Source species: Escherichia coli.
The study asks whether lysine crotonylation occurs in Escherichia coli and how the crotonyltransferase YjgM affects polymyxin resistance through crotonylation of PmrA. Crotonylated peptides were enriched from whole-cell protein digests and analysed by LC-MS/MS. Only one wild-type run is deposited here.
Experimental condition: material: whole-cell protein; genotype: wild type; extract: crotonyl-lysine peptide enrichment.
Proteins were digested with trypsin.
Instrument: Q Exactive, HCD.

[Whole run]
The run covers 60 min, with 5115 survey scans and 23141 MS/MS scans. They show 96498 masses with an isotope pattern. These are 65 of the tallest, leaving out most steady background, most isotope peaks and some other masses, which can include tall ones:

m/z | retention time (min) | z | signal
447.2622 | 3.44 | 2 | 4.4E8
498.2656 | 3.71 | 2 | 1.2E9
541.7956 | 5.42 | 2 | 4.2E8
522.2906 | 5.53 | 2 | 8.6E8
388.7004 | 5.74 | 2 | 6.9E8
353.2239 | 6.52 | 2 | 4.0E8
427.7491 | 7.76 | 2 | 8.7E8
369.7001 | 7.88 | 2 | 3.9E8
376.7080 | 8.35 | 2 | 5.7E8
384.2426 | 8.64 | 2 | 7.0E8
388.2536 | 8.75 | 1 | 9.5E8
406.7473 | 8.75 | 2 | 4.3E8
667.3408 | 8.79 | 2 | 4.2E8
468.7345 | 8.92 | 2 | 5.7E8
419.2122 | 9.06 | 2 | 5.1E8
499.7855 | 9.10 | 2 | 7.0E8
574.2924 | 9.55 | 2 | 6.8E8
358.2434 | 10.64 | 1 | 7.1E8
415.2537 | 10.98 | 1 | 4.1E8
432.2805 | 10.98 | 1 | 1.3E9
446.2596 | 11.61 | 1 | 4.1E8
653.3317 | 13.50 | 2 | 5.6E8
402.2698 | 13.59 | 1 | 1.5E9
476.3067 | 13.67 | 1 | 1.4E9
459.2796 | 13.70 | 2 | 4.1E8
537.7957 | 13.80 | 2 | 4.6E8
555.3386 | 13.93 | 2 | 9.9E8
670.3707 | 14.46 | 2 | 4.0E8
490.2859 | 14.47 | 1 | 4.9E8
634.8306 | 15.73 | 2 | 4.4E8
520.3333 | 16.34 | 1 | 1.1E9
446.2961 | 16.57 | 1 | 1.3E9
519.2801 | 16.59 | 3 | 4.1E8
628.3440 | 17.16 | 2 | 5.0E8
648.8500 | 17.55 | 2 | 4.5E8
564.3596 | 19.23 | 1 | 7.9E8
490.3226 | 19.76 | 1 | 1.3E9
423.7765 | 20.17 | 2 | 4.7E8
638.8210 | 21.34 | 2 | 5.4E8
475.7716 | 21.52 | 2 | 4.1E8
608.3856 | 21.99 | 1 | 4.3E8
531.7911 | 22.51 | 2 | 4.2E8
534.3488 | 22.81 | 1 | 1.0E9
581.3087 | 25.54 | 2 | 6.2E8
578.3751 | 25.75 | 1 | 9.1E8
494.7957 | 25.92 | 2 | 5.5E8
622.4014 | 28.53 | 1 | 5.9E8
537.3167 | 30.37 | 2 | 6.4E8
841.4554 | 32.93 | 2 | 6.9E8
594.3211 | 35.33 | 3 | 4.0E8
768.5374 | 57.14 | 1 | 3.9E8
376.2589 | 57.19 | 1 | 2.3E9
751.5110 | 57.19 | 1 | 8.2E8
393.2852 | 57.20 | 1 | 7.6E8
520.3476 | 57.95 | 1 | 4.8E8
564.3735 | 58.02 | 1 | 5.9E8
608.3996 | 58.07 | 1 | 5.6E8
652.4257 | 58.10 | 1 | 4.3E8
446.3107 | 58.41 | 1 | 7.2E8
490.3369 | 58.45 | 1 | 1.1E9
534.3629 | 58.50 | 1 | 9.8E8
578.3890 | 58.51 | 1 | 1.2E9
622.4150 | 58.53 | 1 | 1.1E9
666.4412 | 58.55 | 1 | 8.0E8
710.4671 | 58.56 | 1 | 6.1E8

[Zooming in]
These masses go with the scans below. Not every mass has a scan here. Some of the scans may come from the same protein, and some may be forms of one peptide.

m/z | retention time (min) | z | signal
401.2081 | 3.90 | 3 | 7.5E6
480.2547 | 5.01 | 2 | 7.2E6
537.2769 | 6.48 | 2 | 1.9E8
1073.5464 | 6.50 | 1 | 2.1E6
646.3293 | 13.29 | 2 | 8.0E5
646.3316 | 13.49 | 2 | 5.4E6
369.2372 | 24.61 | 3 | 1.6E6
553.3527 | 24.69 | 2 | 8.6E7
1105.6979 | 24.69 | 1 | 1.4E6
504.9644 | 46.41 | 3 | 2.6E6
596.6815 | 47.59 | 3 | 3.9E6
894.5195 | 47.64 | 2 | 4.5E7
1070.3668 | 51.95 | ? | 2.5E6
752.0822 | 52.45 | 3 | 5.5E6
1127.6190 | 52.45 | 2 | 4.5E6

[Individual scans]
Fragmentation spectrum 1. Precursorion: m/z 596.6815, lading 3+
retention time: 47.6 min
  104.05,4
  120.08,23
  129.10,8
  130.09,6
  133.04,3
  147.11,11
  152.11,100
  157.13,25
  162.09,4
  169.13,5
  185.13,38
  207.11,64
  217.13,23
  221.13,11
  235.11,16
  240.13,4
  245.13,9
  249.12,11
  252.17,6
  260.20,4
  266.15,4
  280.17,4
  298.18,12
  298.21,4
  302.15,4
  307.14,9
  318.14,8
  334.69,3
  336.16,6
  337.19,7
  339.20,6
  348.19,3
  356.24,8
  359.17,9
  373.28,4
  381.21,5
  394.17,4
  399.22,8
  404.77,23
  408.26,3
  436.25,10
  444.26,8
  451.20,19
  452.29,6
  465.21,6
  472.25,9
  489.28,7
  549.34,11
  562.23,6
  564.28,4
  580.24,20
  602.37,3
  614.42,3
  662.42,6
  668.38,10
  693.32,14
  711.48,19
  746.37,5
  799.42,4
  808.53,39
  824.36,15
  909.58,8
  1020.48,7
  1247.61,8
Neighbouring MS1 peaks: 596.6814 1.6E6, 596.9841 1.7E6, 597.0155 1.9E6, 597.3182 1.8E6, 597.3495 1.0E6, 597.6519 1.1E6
Best hit: SFTFVTK(+68.03)TPPAAVLLK
ID confidence: almost certain, 99%
Source protein: Large ribosomal subunit protein uL11 (rplK, P0A7J9)
Fragment assignments:
  104.05,4 <?>
  120.08,23 <imm(F)>
  129.10,8 <y1-H2O>
  130.09,6 <y1-NH3>
  133.04,3 <?>
  147.11,11 <y1>
  152.11,100 <?>
  157.13,25 <?>
  162.09,4 <?>
  169.13,5 <?>
  185.13,38 <?>
  207.11,64 <a2>
  217.13,23 <?>
  221.13,11 <?>
  235.11,16 <b2>
  240.13,4 <internal PAA>
  245.13,9 <?>
  249.12,11 <?>
  252.17,6 <?>
  260.20,4 <y2>
  266.15,4 <internal PPA>
  280.17,4 <?>
  298.18,12 <?>
  298.21,4 <?>
  302.15,4 <?>
  307.14,9 <?>
  318.14,8 <b3-H2O>
  334.69,3 <?>
  336.16,6 <b3>
  337.19,7 <internal PPAA>
  339.20,6 <internal PAAV>
  348.19,3 <internal TFV>
  356.24,8 <y7++>
  359.17,9 <?>
  373.28,4 <y3>
  381.21,5 <internal TK(+68.03)T-H2O>
  394.17,4 <?>
  399.22,8 <internal TK(+68.03)T>
  404.77,23 <y8++>
  408.26,3 <?>
  436.25,10 <internal PPAAV>
  444.26,8 <?>
  451.20,19 <?>
  452.29,6 <internal PAAVL>
  465.21,6 <b4-H2O>
  472.25,9 <?>
  489.28,7 <?>
  549.34,11 <internal PPAAVL>
  562.23,6 <?>
  564.28,4 <b5-H2O>
  580.24,20 <?>
  602.37,3 <?>
  614.42,3 <y6>
  662.42,6 <?>
  668.38,10 <?>
  693.32,14 <?>
  711.48,19 <y7>
  746.37,5 <?>
  799.42,4 <?>
  808.53,39 <y8>
  824.36,15 <?>
  909.58,8 <y9>
  1020.48,7 <?>
  1247.61,8 <?>

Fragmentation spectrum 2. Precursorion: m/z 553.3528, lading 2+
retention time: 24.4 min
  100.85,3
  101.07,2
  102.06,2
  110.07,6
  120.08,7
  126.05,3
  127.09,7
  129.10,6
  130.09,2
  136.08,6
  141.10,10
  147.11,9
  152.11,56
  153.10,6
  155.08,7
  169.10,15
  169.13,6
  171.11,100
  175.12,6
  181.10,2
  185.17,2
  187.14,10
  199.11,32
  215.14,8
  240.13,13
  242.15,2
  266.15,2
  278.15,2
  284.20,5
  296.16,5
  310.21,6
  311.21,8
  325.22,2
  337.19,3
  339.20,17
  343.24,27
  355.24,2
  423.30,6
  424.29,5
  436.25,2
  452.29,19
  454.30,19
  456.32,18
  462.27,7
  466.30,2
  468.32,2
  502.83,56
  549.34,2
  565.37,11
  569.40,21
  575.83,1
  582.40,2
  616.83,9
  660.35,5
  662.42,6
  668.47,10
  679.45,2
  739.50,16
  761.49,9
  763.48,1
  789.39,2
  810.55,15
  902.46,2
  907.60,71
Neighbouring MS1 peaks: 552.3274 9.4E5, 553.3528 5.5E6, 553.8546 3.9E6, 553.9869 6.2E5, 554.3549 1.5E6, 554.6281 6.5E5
Best hit: TPPAAVLLK(+68.03)K
ID confidence: almost certain, 99%
Source protein: Large ribosomal subunit protein uL11 (rplK, P0A7J9)
Fragment assignments:
  100.85,3 <?>
  101.07,2 <?>
  102.06,2 <?>
  110.07,6 <?>
  120.08,7 <?>
  126.05,3 <?>
  127.09,7 <?>
  129.10,6 <y1-H2O>
  130.09,2 <y1-NH3>
  136.08,6 <?>
  141.10,10 <internal PA-CO>
  147.11,9 <y1>
  152.11,56 <?>
  153.10,6 <?>
  155.08,7 <?>
  169.10,15 <internal PA>
  169.13,6 <?>
  171.11,100 <a2>
  175.12,6 <?>
  181.10,2 <b2-H2O>
  185.17,2 <?>
  187.14,10 <?>
  199.11,32 <b2>
  215.14,8 <?>
  240.13,13 <internal PAA>
  242.15,2 <internal AAV>
  266.15,2 <internal PPA>
  278.15,2 <b3-H2O>
  284.20,5 <internal AVL>
  296.16,5 <b3>
  310.21,6 <internal LK(+68.03)>
  311.21,8 <?>
  325.22,2 <y2-H2O>
  337.19,3 <internal PPAA>
  339.20,17 <internal PAAV>
  343.24,27 <y2>
  355.24,2 <internal AAVL>
  423.30,6 <internal LLK(+68.03)>
  424.29,5 <?>
  436.25,2 <internal PPAAV>
  452.29,19 <internal PAAVL>
  454.30,19 <y8++>
  456.32,18 <y3>
  462.27,7 <?>
  466.30,2 <?>
  468.32,2 <?>
  502.83,56 <y9++>
  549.34,2 <internal PPAAVL>
  565.37,11 <internal PAAVLL>
  569.40,21 <y4>
  575.83,1 <?>
  582.40,2 <?>
  616.83,9 <?>
  660.35,5 <?>
  662.42,6 <?>
  668.47,10 <y5>
  679.45,2 <?>
  739.50,16 <y6>
  761.49,9 <?>
  763.48,1 <b8>
  789.39,2 <?>
  810.55,15 <y7>
  902.46,2 <?>
  907.60,71 <y8>

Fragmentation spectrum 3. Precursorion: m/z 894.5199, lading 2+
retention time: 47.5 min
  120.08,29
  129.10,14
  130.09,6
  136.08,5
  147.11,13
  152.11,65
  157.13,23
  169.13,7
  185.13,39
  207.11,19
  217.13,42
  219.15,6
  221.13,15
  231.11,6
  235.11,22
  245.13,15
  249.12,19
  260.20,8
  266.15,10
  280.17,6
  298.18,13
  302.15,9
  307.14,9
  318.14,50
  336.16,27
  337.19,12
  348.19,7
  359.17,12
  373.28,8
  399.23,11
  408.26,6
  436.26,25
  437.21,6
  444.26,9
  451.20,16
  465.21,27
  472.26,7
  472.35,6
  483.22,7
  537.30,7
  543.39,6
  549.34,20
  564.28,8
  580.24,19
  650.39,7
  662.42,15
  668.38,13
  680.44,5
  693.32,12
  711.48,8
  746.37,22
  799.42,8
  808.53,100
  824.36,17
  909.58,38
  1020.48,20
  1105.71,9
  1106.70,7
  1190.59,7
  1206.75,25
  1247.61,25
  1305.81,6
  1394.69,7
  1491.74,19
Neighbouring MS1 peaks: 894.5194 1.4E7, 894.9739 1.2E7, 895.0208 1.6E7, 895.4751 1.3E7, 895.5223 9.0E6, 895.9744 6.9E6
The same neutral mass as scan 1, in a different charge state and at about the same time. Recurring here: that scan's b2, b3, y1, y2, y3, y7, y8 and y9.
Best hit: SFTFVTK(+68.03)TPPAAVLLK
ID confidence: almost certain, 99%
Source protein: Large ribosomal subunit protein uL11 (rplK, P0A7J9)
Fragment assignments:
  120.08,29 <imm(F)>
  129.10,14 <y1-H2O>
  130.09,6 <y1-NH3>
  136.08,5 <?>
  147.11,13 <y1>
  152.11,65 <?>
  157.13,23 <?>
  169.13,7 <?>
  185.13,39 <?>
  207.11,19 <a2>
  217.13,42 <?>
  219.15,6 <?>
  221.13,15 <?>
  231.11,6 <?>
  235.11,22 <b2>
  245.13,15 <?>
  249.12,19 <?>
  260.20,8 <y2>
  266.15,10 <internal PPA>
  280.17,6 <?>
  298.18,13 <?>
  302.15,9 <?>
  307.14,9 <?>
  318.14,50 <b3-H2O>
  336.16,27 <b3>
  337.19,12 <internal PPAA>
  348.19,7 <internal TFV>
  359.17,12 <?>
  373.28,8 <y3>
  399.23,11 <internal TK(+68.03)T>
  408.26,6 <?>
  436.26,25 <internal PPAAV>
  437.21,6 <?>
  444.26,9 <?>
  451.20,16 <?>
  465.21,27 <b4-H2O>
  472.26,7 <?>
  472.35,6 <y4>
  483.22,7 <b4>
  537.30,7 <?>
  543.39,6 <y5>
  549.34,20 <internal PPAAVL>
  564.28,8 <b5-H2O>
  580.24,19 <?>
  650.39,7 <?>
  662.42,15 <?>
  668.38,13 <?>
  680.44,5 <?>
  693.32,12 <?>
  711.48,8 <y7>
  746.37,22 <?>
  799.42,8 <?>
  808.53,100 <y8>
  824.36,17 <?>
  909.58,38 <y9>
  1020.48,20 <?>
  1105.71,9 <y10>
  1106.70,7 <?>
  1190.59,7 <?>
  1206.75,25 <y11>
  1247.61,25 <?>
  1305.81,6 <y12>
  1394.69,7 <?>
  1491.74,19 <?>

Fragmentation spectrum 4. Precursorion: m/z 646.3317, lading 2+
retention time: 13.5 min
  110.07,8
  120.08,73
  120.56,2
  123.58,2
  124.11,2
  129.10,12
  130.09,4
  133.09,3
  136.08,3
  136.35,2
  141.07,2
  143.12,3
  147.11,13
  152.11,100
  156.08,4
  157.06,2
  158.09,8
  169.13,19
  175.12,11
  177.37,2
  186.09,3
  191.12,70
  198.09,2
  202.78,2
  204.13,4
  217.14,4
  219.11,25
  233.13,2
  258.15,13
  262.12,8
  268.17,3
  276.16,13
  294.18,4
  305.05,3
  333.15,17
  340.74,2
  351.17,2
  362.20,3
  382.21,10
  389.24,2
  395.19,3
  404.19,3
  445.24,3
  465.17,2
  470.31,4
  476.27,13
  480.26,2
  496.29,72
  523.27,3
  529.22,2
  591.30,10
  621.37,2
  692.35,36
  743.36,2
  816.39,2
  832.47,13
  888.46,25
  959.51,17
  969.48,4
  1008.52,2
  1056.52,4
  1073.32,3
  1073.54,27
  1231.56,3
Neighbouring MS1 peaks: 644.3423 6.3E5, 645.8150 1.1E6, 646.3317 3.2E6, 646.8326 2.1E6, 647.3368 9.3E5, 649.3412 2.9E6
Best hit: AFNAK(+68.03)TDSIEK
ID confidence: almost certain, 99%
Source protein: Large ribosomal subunit protein uL11 (rplK, P0A7J9)
Fragment assignments:
  110.07,8 <?>
  120.08,73 <imm(F)>
  120.56,2 <?>
  123.58,2 <?>
  124.11,2 <?>
  129.10,12 <y1-H2O>
  130.09,4 <y1-NH3>
  133.09,3 <?>
  136.08,3 <?>
  136.35,2 <?>
  141.07,2 <?>
  143.12,3 <?>
  147.11,13 <y1>
  152.11,100 <?>
  156.08,4 <?>
  157.06,2 <?>
  158.09,8 <internal NA-CO>
  169.13,19 <?>
  175.12,11 <?>
  177.37,2 <?>
  186.09,3 <internal NA>
  191.12,70 <a2>
  198.09,2 <?>
  202.78,2 <?>
  204.13,4 <?>
  217.14,4 <?>
  219.11,25 <b2>
  233.13,2 <?>
  258.15,13 <y2-H2O>
  262.12,8 <internal FN>
  268.17,3 <internal AK(+68.03)>
  276.16,13 <y2>
  294.18,4 <?>
  305.05,3 <?>
  333.15,17 <b3>
  340.74,2 <?>
  351.17,2 <?>
  362.20,3 <?>
  382.21,10 <internal NAK(+68.03)>
  389.24,2 <y3>
  395.19,3 <?>
  404.19,3 <b4>
  445.24,3 <?>
  465.17,2 <?>
  470.31,4 <?>
  476.27,13 <y4>
  480.26,2 <y8++>
  496.29,72 <?>
  523.27,3 <?>
  529.22,2 <?>
  591.30,10 <y5>
  621.37,2 <?>
  692.35,36 <y6>
  743.36,2 <?>
  816.39,2 <b7>
  832.47,13 <?>
  888.46,25 <y7>
  959.51,17 <y8>
  969.48,4 <?>
  1008.52,2 <?>
  1056.52,4 <y9-NH3>
  1073.32,3 <?>
  1073.54,27 <y9>
  1231.56,3 <?>

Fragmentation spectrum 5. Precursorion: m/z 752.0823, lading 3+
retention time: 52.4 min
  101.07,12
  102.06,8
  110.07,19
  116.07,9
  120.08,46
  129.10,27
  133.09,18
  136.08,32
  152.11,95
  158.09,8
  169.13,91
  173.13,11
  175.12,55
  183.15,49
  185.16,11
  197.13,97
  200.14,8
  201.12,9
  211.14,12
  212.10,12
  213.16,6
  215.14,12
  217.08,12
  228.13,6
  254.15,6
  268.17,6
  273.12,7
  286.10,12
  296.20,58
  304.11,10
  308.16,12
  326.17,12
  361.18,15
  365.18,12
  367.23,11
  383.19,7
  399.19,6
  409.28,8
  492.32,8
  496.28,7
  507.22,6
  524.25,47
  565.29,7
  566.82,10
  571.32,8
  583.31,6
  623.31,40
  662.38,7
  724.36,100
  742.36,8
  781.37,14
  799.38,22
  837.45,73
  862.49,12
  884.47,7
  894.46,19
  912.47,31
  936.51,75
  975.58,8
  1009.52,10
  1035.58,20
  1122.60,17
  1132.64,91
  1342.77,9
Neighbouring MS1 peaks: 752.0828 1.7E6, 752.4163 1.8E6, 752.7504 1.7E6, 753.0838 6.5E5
Best hit: TDSIEK(+68.03)GLPIPVVITVYADR
ID confidence: almost certain, 99%
Source protein: Large ribosomal subunit protein uL11 (rplK, P0A7J9)
Fragment assignments:
  101.07,12 <?>
  102.06,8 <imm(E)>
  110.07,19 <?>
  116.07,9 <?>
  120.08,46 <?>
  129.10,27 <?>
  133.09,18 <?>
  136.08,32 <imm(Y)>
  152.11,95 <?>
  158.09,8 <y1-NH3>
  169.13,91 <internal PV-CO>
  173.13,11 <internal SI-CO>
  175.12,55 <y1>
  183.15,49 <internal LP-CO>
  185.16,11 <internal VI-CO>
  197.13,97 <internal PV>
  200.14,8 <?>
  201.12,9 <internal SI>
  211.14,12 <internal LP>
  212.10,12 <?>
  213.16,6 <internal VI>
  215.14,12 <internal IT>
  217.08,12 <b2>
  228.13,6 <?>
  254.15,6 <internal K(+68.03)G>
  268.17,6 <internal GLP>
  273.12,7 <y2-NH3>
  286.10,12 <b3-H2O>
  296.20,58 <internal PVV>
  304.11,10 <b3>
  308.16,12 <internal EK(+68.03)-H2O>
  326.17,12 <internal EK(+68.03)>
  361.18,15 <y3>
  365.18,12 <internal EK(+68.03)G-H2O>
  367.23,11 <internal K(+68.03)GL>
  383.19,7 <internal EK(+68.03)G>
  399.19,6 <b4-H2O>
  409.28,8 <internal IPVV>
  492.32,8 <?>
  496.28,7 <internal IEK(+68.03)G>
  507.22,6 <y4-NH3>
  524.25,47 <y4>
  565.29,7 <?>
  566.82,10 <y10++>
  571.32,8 <?>
  583.31,6 <?>
  623.31,40 <y5>
  662.38,7 <?>
  724.36,100 <y6>
  742.36,8 <b6>
  781.37,14 <b7-H2O>
  799.38,22 <b7>
  837.45,73 <y7>
  862.49,12 <?>
  884.47,7 <a8>
  894.46,19 <b8-H2O>
  912.47,31 <b8>
  936.51,75 <y8>
  975.58,8 <?>
  1009.52,10 <b9>
  1035.58,20 <y9>
  1122.60,17 <b10>
  1132.64,91 <y10>
  1342.77,9 <y12>

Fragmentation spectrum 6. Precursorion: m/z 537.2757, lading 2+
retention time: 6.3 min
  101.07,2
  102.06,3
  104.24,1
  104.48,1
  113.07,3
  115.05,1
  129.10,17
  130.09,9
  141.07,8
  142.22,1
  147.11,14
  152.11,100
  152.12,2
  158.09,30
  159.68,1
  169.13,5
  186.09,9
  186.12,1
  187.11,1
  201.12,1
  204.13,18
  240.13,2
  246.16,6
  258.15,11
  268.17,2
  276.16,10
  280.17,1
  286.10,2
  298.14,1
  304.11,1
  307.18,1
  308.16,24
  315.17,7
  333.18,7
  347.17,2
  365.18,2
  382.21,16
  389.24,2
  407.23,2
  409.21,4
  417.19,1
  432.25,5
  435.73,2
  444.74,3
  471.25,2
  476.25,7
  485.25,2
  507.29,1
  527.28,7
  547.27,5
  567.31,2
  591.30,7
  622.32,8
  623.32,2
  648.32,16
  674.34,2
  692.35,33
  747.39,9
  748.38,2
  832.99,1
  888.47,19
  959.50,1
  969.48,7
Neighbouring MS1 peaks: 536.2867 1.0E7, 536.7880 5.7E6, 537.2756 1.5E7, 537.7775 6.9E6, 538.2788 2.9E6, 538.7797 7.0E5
Compared with scan 4, this peptide measures about 218.11 Da lighter. Recurring here: that scan's y1, y2, y3, y5, y6, y7 and y8. Shifted by that mass: that scan's b4 to 186.09 (b2 here).
Best hit: NAK(+68.03)TDSIEK
ID confidence: highly likely, 90%
Source protein: Large ribosomal subunit protein uL11 (rplK, P0A7J9)
Fragment assignments:
  101.07,2 <?>
  102.06,3 <imm(E)>
  104.24,1 <?>
  104.48,1 <?>
  113.07,3 <?>
  115.05,1 <?>
  129.10,17 <y1-H2O>
  130.09,9 <y1-NH3>
  141.07,8 <?>
  142.22,1 <?>
  147.11,14 <y1>
  152.11,100 <?>
  152.12,2 <?>
  158.09,30 <a2>
  159.68,1 <?>
  169.13,5 <?>
  186.09,9 <b2>
  186.12,1 <?>
  187.11,1 <?>
  201.12,1 <?>
  204.13,18 <?>
  240.13,2 <?>
  246.16,6 <?>
  258.15,11 <y2-H2O>
  268.17,2 <?>
  276.16,10 <y2>
  280.17,1 <?>
  286.10,2 <internal TDS-H2O>
  298.14,1 <?>
  304.11,1 <internal TDS>
  307.18,1 <?>
  308.16,24 <?>
  315.17,7 <?>
  333.18,7 <?>
  347.17,2 <?>
  365.18,2 <b3-NH3>
  382.21,16 <b3>
  389.24,2 <y3>
  407.23,2 <?>
  409.21,4 <?>
  417.19,1 <?>
  432.25,5 <?>
  435.73,2 <y7-H2O++>
  444.74,3 <y7++>
  471.25,2 <y8-H2O++>
  476.25,7 <?>
  485.25,2 <?>
  507.29,1 <?>
  527.28,7 <?>
  547.27,5 <?>
  567.31,2 <?>
  591.30,7 <y5>
  622.32,8 <?>
  623.32,2 <?>
  648.32,16 <?>
  674.34,2 <y6-H2O>
  692.35,33 <y6>
  747.39,9 <?>
  748.38,2 <?>
  832.99,1 <?>
  888.47,19 <y7>
  959.50,1 <y8>
  969.48,7 <?>

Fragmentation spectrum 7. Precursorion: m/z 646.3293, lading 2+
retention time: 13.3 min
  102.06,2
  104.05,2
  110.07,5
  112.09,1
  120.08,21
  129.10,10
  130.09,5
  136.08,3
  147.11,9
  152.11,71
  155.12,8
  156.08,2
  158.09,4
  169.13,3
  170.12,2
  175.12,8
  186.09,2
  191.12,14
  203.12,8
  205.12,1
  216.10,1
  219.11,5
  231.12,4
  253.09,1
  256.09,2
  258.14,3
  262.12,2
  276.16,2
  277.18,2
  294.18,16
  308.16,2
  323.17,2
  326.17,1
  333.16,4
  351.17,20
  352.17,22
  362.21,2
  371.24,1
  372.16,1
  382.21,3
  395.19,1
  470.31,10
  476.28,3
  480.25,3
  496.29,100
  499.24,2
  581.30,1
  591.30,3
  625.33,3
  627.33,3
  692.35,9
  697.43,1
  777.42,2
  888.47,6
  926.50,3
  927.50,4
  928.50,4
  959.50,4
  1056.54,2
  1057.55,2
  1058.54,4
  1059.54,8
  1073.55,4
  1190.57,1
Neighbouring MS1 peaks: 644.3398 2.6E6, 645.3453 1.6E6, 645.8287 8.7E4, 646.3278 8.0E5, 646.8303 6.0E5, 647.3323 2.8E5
Same precursor as scan 4 and at about the same time. Shared peaks include scan 4's y1, y2, y4, y5, y6, y7, y8 and y9.
Best hit: AFNAK(+68.03)TDSIEK
ID confidence: almost certain, 99%
Source protein: Large ribosomal subunit protein uL11 (rplK, P0A7J9)
Fragment assignments:
  102.06,2 <imm(E)>
  104.05,2 <?>
  110.07,5 <?>
  112.09,1 <?>
  120.08,21 <imm(F)>
  129.10,10 <y1-H2O>
  130.09,5 <y1-NH3>
  136.08,3 <?>
  147.11,9 <y1>
  152.11,71 <?>
  155.12,8 <?>
  156.08,2 <?>
  158.09,4 <?>
  169.13,3 <?>
  170.12,2 <?>
  175.12,8 <?>
  186.09,2 <?>
  191.12,14 <a2>
  203.12,8 <?>
  205.12,1 <?>
  216.10,1 <?>
  219.11,5 <b2>
  231.12,4 <?>
  253.09,1 <?>
  256.09,2 <?>
  258.14,3 <y2-H2O>
  262.12,2 <?>
  276.16,2 <y2>
  277.18,2 <?>
  294.18,16 <?>
  308.16,2 <?>
  323.17,2 <?>
  326.17,1 <?>
  333.16,4 <b3>
  351.17,20 <?>
  352.17,22 <?>
  362.21,2 <?>
  371.24,1 <?>
  372.16,1 <?>
  382.21,3 <internal NAK(+68.03)>
  395.19,1 <?>
  470.31,10 <?>
  476.28,3 <y4>
  480.25,3 <?>
  496.29,100 <?>
  499.24,2 <?>
  581.30,1 <?>
  591.30,3 <y5>
  625.33,3 <?>
  627.33,3 <?>
  692.35,9 <y6>
  697.43,1 <?>
  777.42,2 <?>
  888.47,6 <y7>
  926.50,3 <?>
  927.50,4 <?>
  928.50,4 <?>
  959.50,4 <y8>
  1056.54,2 <?>
  1057.55,2 <?>
  1058.54,4 <?>
  1059.54,8 <?>
  1073.55,4 <y9>
  1190.57,1 <?>

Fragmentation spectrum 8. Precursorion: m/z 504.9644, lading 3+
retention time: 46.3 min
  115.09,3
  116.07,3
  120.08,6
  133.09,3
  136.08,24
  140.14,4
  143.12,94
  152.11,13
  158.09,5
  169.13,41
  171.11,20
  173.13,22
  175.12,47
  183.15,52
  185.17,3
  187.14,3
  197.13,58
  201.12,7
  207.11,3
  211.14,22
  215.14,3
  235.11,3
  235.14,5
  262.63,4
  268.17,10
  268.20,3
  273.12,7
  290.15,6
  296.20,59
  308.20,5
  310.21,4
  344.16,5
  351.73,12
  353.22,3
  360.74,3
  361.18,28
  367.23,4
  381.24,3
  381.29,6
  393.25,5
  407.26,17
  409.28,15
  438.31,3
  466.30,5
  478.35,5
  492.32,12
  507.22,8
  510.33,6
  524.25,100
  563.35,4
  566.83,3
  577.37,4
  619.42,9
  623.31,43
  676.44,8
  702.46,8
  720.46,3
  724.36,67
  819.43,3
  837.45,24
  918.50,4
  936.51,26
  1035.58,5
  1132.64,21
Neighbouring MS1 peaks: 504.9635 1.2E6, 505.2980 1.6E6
Compared with scan 5, the neutral mass is about 741.35 Da lighter. The peaks in common include that scan's y4, y5, y6, y7, y8, y9, y10 and y10++. Shifted by that mass: that scan's b8 to 171.11 (b2 here), b9 to 268.17 (b3 here).
Best hit: GLPIPVVITVYADR
ID confidence: almost certain, 99%
Source protein: Large ribosomal subunit protein uL11 (rplK, P0A7J9)
Fragment assignments:
  115.09,3 <?>
  116.07,3 <?>
  120.08,6 <?>
  133.09,3 <?>
  136.08,24 <imm(Y)>
  140.14,4 <?>
  143.12,94 <a2>
  152.11,13 <?>
  158.09,5 <y1-NH3>
  169.13,41 <internal PV-CO>
  171.11,20 <b2>
  173.13,22 <internal TV-CO>
  175.12,47 <y1>
  183.15,52 <internal LP-CO>
  185.17,3 <?>
  187.14,3 <internal IT-CO>
  197.13,58 <internal PV>
  201.12,7 <internal TV>
  207.11,3 <internal YA-CO>
  211.14,22 <internal LP>
  215.14,3 <internal IT>
  235.11,3 <internal YA>
  235.14,5 <?>
  262.63,4 <y4++>
  268.17,10 <b3>
  268.20,3 <?>
  273.12,7 <y2-NH3>
  290.15,6 <y2>
  296.20,59 <internal PVV>
  308.20,5 <internal PIP>
  310.21,4 <internal IPV>
  344.16,5 <y3-NH3>
  351.73,12 <?>
  353.22,3 <?>
  360.74,3 <?>
  361.18,28 <y3>
  367.23,4 <?>
  381.24,3 <?>
  381.29,6 <?>
  393.25,5 <?>
  407.26,17 <internal PIPV>
  409.28,15 <internal IPVV>
  438.31,3 <?>
  466.30,5 <?>
  478.35,5 <?>
  492.32,12 <?>
  507.22,8 <y4-NH3>
  510.33,6 <internal PVVIT>
  524.25,100 <y4>
  563.35,4 <?>
  566.83,3 <y10++>
  577.37,4 <b6>
  619.42,9 <internal PIPVVI>
  623.31,43 <y5>
  676.44,8 <b7>
  702.46,8 <?>
  720.46,3 <?>
  724.36,67 <y6>
  819.43,3 <y7-H2O>
  837.45,24 <y7>
  918.50,4 <y8-H2O>
  936.51,26 <y8>
  1035.58,5 <y9>
  1132.64,21 <y10>

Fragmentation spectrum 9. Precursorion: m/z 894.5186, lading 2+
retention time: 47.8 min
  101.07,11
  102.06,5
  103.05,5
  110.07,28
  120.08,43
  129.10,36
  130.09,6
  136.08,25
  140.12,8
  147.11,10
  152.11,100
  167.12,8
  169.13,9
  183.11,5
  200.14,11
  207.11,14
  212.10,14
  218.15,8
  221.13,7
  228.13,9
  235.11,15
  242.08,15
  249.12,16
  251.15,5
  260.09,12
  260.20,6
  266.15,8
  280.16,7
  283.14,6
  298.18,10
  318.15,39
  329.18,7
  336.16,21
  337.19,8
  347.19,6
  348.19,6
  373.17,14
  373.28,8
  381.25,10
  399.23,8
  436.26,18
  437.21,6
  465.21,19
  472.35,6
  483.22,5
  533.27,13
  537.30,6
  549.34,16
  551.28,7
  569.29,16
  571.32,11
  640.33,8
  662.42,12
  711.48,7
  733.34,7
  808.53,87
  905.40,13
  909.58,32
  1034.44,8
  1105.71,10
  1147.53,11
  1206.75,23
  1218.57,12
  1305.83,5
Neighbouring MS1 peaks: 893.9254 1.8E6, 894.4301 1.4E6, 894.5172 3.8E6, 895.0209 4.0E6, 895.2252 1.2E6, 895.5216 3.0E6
Same neutral mass as scan 1, at another charge and at about the same time. Recurring here: scan 1's b2, b3, y1, y2, y3, y7, y8 and y9.
Best hit: SFTFVTK(+68.03)TPPAAVLLK
ID confidence: almost certain, 99%
Source protein: Large ribosomal subunit protein uL11 (rplK, P0A7J9)
Fragment assignments:
  101.07,11 <?>
  102.06,5 <?>
  103.05,5 <?>
  110.07,28 <?>
  120.08,43 <imm(F)>
  129.10,36 <y1-H2O>
  130.09,6 <y1-NH3>
  136.08,25 <?>
  140.12,8 <?>
  147.11,10 <y1>
  152.11,100 <?>
  167.12,8 <?>
  169.13,9 <?>
  183.11,5 <?>
  200.14,11 <?>
  207.11,14 <a2>
  212.10,14 <?>
  218.15,8 <?>
  221.13,7 <?>
  228.13,9 <?>
  235.11,15 <b2>
  242.08,15 <?>
  249.12,16 <?>
  251.15,5 <?>
  260.09,12 <?>
  260.20,6 <y2>
  266.15,8 <internal PPA>
  280.16,7 <?>
  283.14,6 <?>
  298.18,10 <?>
  318.15,39 <b3-H2O>
  329.18,7 <?>
  336.16,21 <b3>
  337.19,8 <?>
  347.19,6 <?>
  348.19,6 <internal TFV>
  373.17,14 <?>
  373.28,8 <y3>
  381.25,10 <?>
  399.23,8 <internal TK(+68.03)T>
  436.26,18 <internal PPAAV>
  437.21,6 <?>
  465.21,19 <b4-H2O>
  472.35,6 <y4>
  483.22,5 <b4>
  533.27,13 <?>
  537.30,6 <?>
  549.34,16 <internal PPAAVL>
  551.28,7 <?>
  569.29,16 <?>
  571.32,11 <?>
  640.33,8 <?>
  662.42,12 <?>
  711.48,7 <y7>
  733.34,7 <?>
  808.53,87 <y8>
  905.40,13 <?>
  909.58,32 <y9>
  1034.44,8 <?>
  1105.71,10 <y10>
  1147.53,11 <?>
  1206.75,23 <y11>
  1218.57,12 <?>
  1305.83,5 <y12>

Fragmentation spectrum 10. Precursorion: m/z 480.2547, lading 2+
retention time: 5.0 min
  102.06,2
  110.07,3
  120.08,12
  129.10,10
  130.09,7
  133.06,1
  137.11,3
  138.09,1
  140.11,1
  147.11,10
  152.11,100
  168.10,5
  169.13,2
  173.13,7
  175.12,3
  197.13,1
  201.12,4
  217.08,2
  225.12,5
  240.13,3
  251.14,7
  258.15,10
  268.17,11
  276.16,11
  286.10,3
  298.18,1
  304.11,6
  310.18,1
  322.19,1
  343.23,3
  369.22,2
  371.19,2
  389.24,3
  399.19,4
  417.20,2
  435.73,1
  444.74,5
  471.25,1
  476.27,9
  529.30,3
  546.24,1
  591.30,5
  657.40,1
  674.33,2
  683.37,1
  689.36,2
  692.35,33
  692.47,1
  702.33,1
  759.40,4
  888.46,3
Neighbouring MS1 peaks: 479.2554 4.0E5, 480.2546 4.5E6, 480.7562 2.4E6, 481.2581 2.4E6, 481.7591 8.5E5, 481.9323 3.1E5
Relative to scan 6, this peptide measures about 114.04 Da lighter. Shared peaks include scan 6's y1, y2, y3, y5, y6, y7 and y7++. Moved by the same mass: scan 6's b3 to 268.17 (b2 here).
Best hit: AK(+68.03)TDSIEK
ID confidence: highly likely, 90%
Source protein: Large ribosomal subunit protein uL11 (rplK, P0A7J9)
Fragment assignments:
  102.06,2 <imm(E)>
  110.07,3 <?>
  120.08,12 <?>
  129.10,10 <y1-H2O>
  130.09,7 <y1-NH3>
  133.06,1 <?>
  137.11,3 <?>
  138.09,1 <?>
  140.11,1 <?>
  147.11,10 <y1>
  152.11,100 <?>
  168.10,5 <?>
  169.13,2 <?>
  173.13,7 <?>
  175.12,3 <?>
  197.13,1 <?>
  201.12,4 <?>
  217.08,2 <?>
  225.12,5 <?>
  240.13,3 <?>
  251.14,7 <b2-NH3>
  258.15,10 <y2-H2O>
  268.17,11 <b2>
  276.16,11 <y2>
  286.10,3 <internal TDS-H2O>
  298.18,1 <?>
  304.11,6 <internal TDS>
  310.18,1 <?>
  322.19,1 <?>
  343.23,3 <?>
  369.22,2 <b3>
  371.19,2 <?>
  389.24,3 <y3>
  399.19,4 <?>
  417.20,2 <internal TDSI>
  435.73,1 <y7-H2O++>
  444.74,5 <y7++>
  471.25,1 <precursor-H2O++>
  476.27,9 <y4>
  529.30,3 <?>
  546.24,1 <?>
  591.30,5 <y5>
  657.40,1 <?>
  674.33,2 <y6-H2O>
  683.37,1 <?>
  689.36,2 <?>
  692.35,33 <y6>
  692.47,1 <?>
  702.33,1 <?>
  759.40,4 <?>
  888.46,3 <y7>

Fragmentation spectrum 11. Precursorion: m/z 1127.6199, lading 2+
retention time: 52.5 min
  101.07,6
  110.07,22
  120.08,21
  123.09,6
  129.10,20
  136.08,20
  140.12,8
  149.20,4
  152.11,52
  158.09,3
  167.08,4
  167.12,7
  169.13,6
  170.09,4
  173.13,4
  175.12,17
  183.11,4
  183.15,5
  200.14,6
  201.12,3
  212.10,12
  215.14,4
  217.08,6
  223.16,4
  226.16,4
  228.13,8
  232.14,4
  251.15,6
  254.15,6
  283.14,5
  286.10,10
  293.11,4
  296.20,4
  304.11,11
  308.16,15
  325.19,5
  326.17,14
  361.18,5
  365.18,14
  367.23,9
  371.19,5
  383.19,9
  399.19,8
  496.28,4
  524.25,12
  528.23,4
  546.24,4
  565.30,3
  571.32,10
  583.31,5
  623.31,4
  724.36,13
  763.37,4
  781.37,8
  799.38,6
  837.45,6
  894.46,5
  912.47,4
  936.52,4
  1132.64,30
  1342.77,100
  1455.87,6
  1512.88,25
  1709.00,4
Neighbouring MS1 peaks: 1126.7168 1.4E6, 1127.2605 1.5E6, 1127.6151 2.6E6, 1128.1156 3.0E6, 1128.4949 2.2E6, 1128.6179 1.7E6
The same neutral mass as scan 5, in a different charge state and at about the same time. Shared peaks include scan 5's y3, y4, y5, y6, y7, y8, y10 and y12.
Best hit: TDSIEK(+68.03)GLPIPVVITVYADR
ID confidence: almost certain, 99%
Source protein: Large ribosomal subunit protein uL11 (rplK, P0A7J9)
Fragment assignments:
  101.07,6 <?>
  110.07,22 <?>
  120.08,21 <?>
  123.09,6 <?>
  129.10,20 <?>
  136.08,20 <imm(Y)>
  140.12,8 <?>
  149.20,4 <?>
  152.11,52 <?>
  158.09,3 <y1-NH3>
  167.08,4 <?>
  167.12,7 <?>
  169.13,6 <?>
  170.09,4 <?>
  173.13,4 <internal SI-CO>
  175.12,17 <y1>
  183.11,4 <internal SI-H2O>
  183.15,5 <?>
  200.14,6 <?>
  201.12,3 <internal SI>
  212.10,12 <?>
  215.14,4 <internal IT>
  217.08,6 <b2>
  223.16,4 <?>
  226.16,4 <internal K(+68.03)G-CO>
  228.13,8 <?>
  232.14,4 <?>
  251.15,6 <?>
  254.15,6 <internal K(+68.03)G>
  283.14,5 <?>
  286.10,10 <b3-H2O>
  293.11,4 <?>
  296.20,4 <internal PVV>
  304.11,11 <b3>
  308.16,15 <internal EK(+68.03)-H2O>
  325.19,5 <?>
  326.17,14 <internal EK(+68.03)>
  361.18,5 <y3>
  365.18,14 <internal EK(+68.03)G-H2O>
  367.23,9 <internal K(+68.03)GL>
  371.19,5 <?>
  383.19,9 <internal EK(+68.03)G>
  399.19,8 <b4-H2O>
  496.28,4 <?>
  524.25,12 <y4>
  528.23,4 <b5-H2O>
  546.24,4 <b5>
  565.30,3 <?>
  571.32,10 <?>
  583.31,5 <?>
  623.31,4 <y5>
  724.36,13 <y6>
  763.37,4 <?>
  781.37,8 <b7-H2O>
  799.38,6 <b7>
  837.45,6 <y7>
  894.46,5 <b8-H2O>
  912.47,4 <b8>
  936.52,4 <y8>
  1132.64,30 <y10>
  1342.77,100 <y12>
  1455.87,6 <?>
  1512.88,25 <y14>
  1709.00,4 <y15>

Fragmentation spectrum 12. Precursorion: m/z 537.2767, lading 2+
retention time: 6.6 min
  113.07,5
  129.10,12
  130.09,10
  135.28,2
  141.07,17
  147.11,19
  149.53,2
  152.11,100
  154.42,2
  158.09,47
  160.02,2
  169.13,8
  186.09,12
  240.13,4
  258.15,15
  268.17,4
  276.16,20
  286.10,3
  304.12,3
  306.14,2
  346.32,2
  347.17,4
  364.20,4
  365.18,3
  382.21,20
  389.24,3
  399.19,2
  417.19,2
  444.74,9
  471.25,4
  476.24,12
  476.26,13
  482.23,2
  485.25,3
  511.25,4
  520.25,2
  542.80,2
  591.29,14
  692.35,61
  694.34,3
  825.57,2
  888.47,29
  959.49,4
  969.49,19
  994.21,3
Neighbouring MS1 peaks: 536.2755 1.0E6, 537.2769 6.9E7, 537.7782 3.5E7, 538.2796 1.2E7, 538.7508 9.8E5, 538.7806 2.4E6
The same precursor as scan 6 and at about the same time. Recurring here: that scan's b3, y1, y2, y3, y5, y6, y7 and y7++.
Best hit: NAK(+68.03)TDSIEK
ID confidence: highly likely, 90%
Source protein: Large ribosomal subunit protein uL11 (rplK, P0A7J9)
Fragment assignments:
  113.07,5 <?>
  129.10,12 <y1-H2O>
  130.09,10 <y1-NH3>
  135.28,2 <?>
  141.07,17 <?>
  147.11,19 <y1>
  149.53,2 <?>
  152.11,100 <?>
  154.42,2 <?>
  158.09,47 <a2>
  160.02,2 <?>
  169.13,8 <?>
  186.09,12 <b2>
  240.13,4 <?>
  258.15,15 <y2-H2O>
  268.17,4 <internal AK(+68.03)>
  276.16,20 <y2>
  286.10,3 <internal TDS-H2O>
  304.12,3 <internal TDS>
  306.14,2 <?>
  346.32,2 <?>
  347.17,4 <?>
  364.20,4 <b3-H2O>
  365.18,3 <b3-NH3>
  382.21,20 <b3>
  389.24,3 <y3>
  399.19,2 <?>
  417.19,2 <?>
  444.74,9 <y7++>
  471.25,4 <y8-H2O++>
  476.24,12 <?>
  476.26,13 <?>
  482.23,2 <?>
  485.25,3 <?>
  511.25,4 <?>
  520.25,2 <?>
  542.80,2 <?>
  591.29,14 <y5>
  692.35,61 <y6>
  694.34,3 <?>
  825.57,2 <?>
  888.47,29 <y7>
  959.49,4 <?>
  969.49,19 <?>
  994.21,3 <?>

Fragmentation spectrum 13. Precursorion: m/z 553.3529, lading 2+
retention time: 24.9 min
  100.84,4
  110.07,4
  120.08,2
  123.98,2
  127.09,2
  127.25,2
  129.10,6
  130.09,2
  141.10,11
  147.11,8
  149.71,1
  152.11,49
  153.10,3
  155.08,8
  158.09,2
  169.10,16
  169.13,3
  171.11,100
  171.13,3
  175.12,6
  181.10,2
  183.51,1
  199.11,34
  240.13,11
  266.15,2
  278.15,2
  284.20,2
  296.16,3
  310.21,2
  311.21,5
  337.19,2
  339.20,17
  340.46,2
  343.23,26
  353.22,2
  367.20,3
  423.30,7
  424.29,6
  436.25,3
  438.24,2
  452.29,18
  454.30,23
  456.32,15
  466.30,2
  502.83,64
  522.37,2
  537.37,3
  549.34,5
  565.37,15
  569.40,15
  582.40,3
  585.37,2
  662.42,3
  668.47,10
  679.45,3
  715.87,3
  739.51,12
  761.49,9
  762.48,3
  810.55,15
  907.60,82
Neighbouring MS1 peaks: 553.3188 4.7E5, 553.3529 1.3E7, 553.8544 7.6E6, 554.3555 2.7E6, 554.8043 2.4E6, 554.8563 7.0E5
Same precursor as scan 2. Shared peaks include scan 2's y3, y4, y5, y6, y7, y8, y8++ and y9++.
Best hit: TPPAAVLLK(+68.03)K
ID confidence: almost certain, 99%
Source protein: Large ribosomal subunit protein uL11 (rplK, P0A7J9)
Fragment assignments:
  100.84,4 <?>
  110.07,4 <?>
  120.08,2 <?>
  123.98,2 <?>
  127.09,2 <?>
  127.25,2 <?>
  129.10,6 <y1-H2O>
  130.09,2 <y1-NH3>
  141.10,11 <internal PA-CO>
  147.11,8 <y1>
  149.71,1 <?>
  152.11,49 <?>
  153.10,3 <?>
  155.08,8 <?>
  158.09,2 <?>
  169.10,16 <internal PA>
  169.13,3 <?>
  171.11,100 <a2>
  171.13,3 <?>
  175.12,6 <?>
  181.10,2 <b2-H2O>
  183.51,1 <?>
  199.11,34 <b2>
  240.13,11 <internal PAA>
  266.15,2 <?>
  278.15,2 <b3-H2O>
  284.20,2 <internal AVL>
  296.16,3 <b3>
  310.21,2 <internal LK(+68.03)>
  311.21,5 <?>
  337.19,2 <internal PPAA>
  339.20,17 <a4>
  340.46,2 <?>
  343.23,26 <y2>
  353.22,2 <?>
  367.20,3 <b4>
  423.30,7 <internal LLK(+68.03)>
  424.29,6 <?>
  436.25,3 <internal PPAAV>
  438.24,2 <b5>
  452.29,18 <internal PAAVL>
  454.30,23 <y8++>
  456.32,15 <y3>
  466.30,2 <?>
  502.83,64 <y9++>
  522.37,2 <?>
  537.37,3 <?>
  549.34,5 <internal PPAAVL>
  565.37,15 <internal PAAVLL>
  569.40,15 <y4>
  582.40,3 <?>
  585.37,2 <?>
  662.42,3 <?>
  668.47,10 <y5>
  679.45,3 <?>
  715.87,3 <?>
  739.51,12 <y6>
  761.49,9 <?>
  762.48,3 <?>
  810.55,15 <y7>
  907.60,82 <y8>

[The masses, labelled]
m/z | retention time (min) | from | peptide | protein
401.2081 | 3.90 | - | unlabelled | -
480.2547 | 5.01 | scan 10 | AK(+68.03)TDSIEK | rplK
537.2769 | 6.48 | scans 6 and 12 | NAK(+68.03)TDSIEK | rplK
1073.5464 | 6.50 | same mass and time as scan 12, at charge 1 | NAK(+68.03)TDSIEK | rplK
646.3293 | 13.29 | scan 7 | AFNAK(+68.03)TDSIEK | rplK
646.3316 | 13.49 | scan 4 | AFNAK(+68.03)TDSIEK | rplK
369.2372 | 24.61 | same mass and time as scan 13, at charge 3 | TPPAAVLLK(+68.03)K | rplK
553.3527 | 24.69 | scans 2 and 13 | TPPAAVLLK(+68.03)K | rplK
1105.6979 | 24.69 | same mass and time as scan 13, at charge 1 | TPPAAVLLK(+68.03)K | rplK
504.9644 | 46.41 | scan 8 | GLPIPVVITVYADR | rplK
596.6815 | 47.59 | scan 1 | SFTFVTK(+68.03)TPPAAVLLK | rplK
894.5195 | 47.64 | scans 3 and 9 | SFTFVTK(+68.03)TPPAAVLLK | rplK
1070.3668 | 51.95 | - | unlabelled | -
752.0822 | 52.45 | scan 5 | TDSIEK(+68.03)GLPIPVVITVYADR | rplK
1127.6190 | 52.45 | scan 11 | TDSIEK(+68.03)GLPIPVVITVYADR | rplK

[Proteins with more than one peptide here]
- Scans 1, 2, 3, 4, 5, 6, 7, 8, 9, 10, 11, 12 and 13: 7 peptides of Large ribosomal subunit protein uL11 (rplK, P0A7J9). These scans cover residues 41-82 of its 142 residues.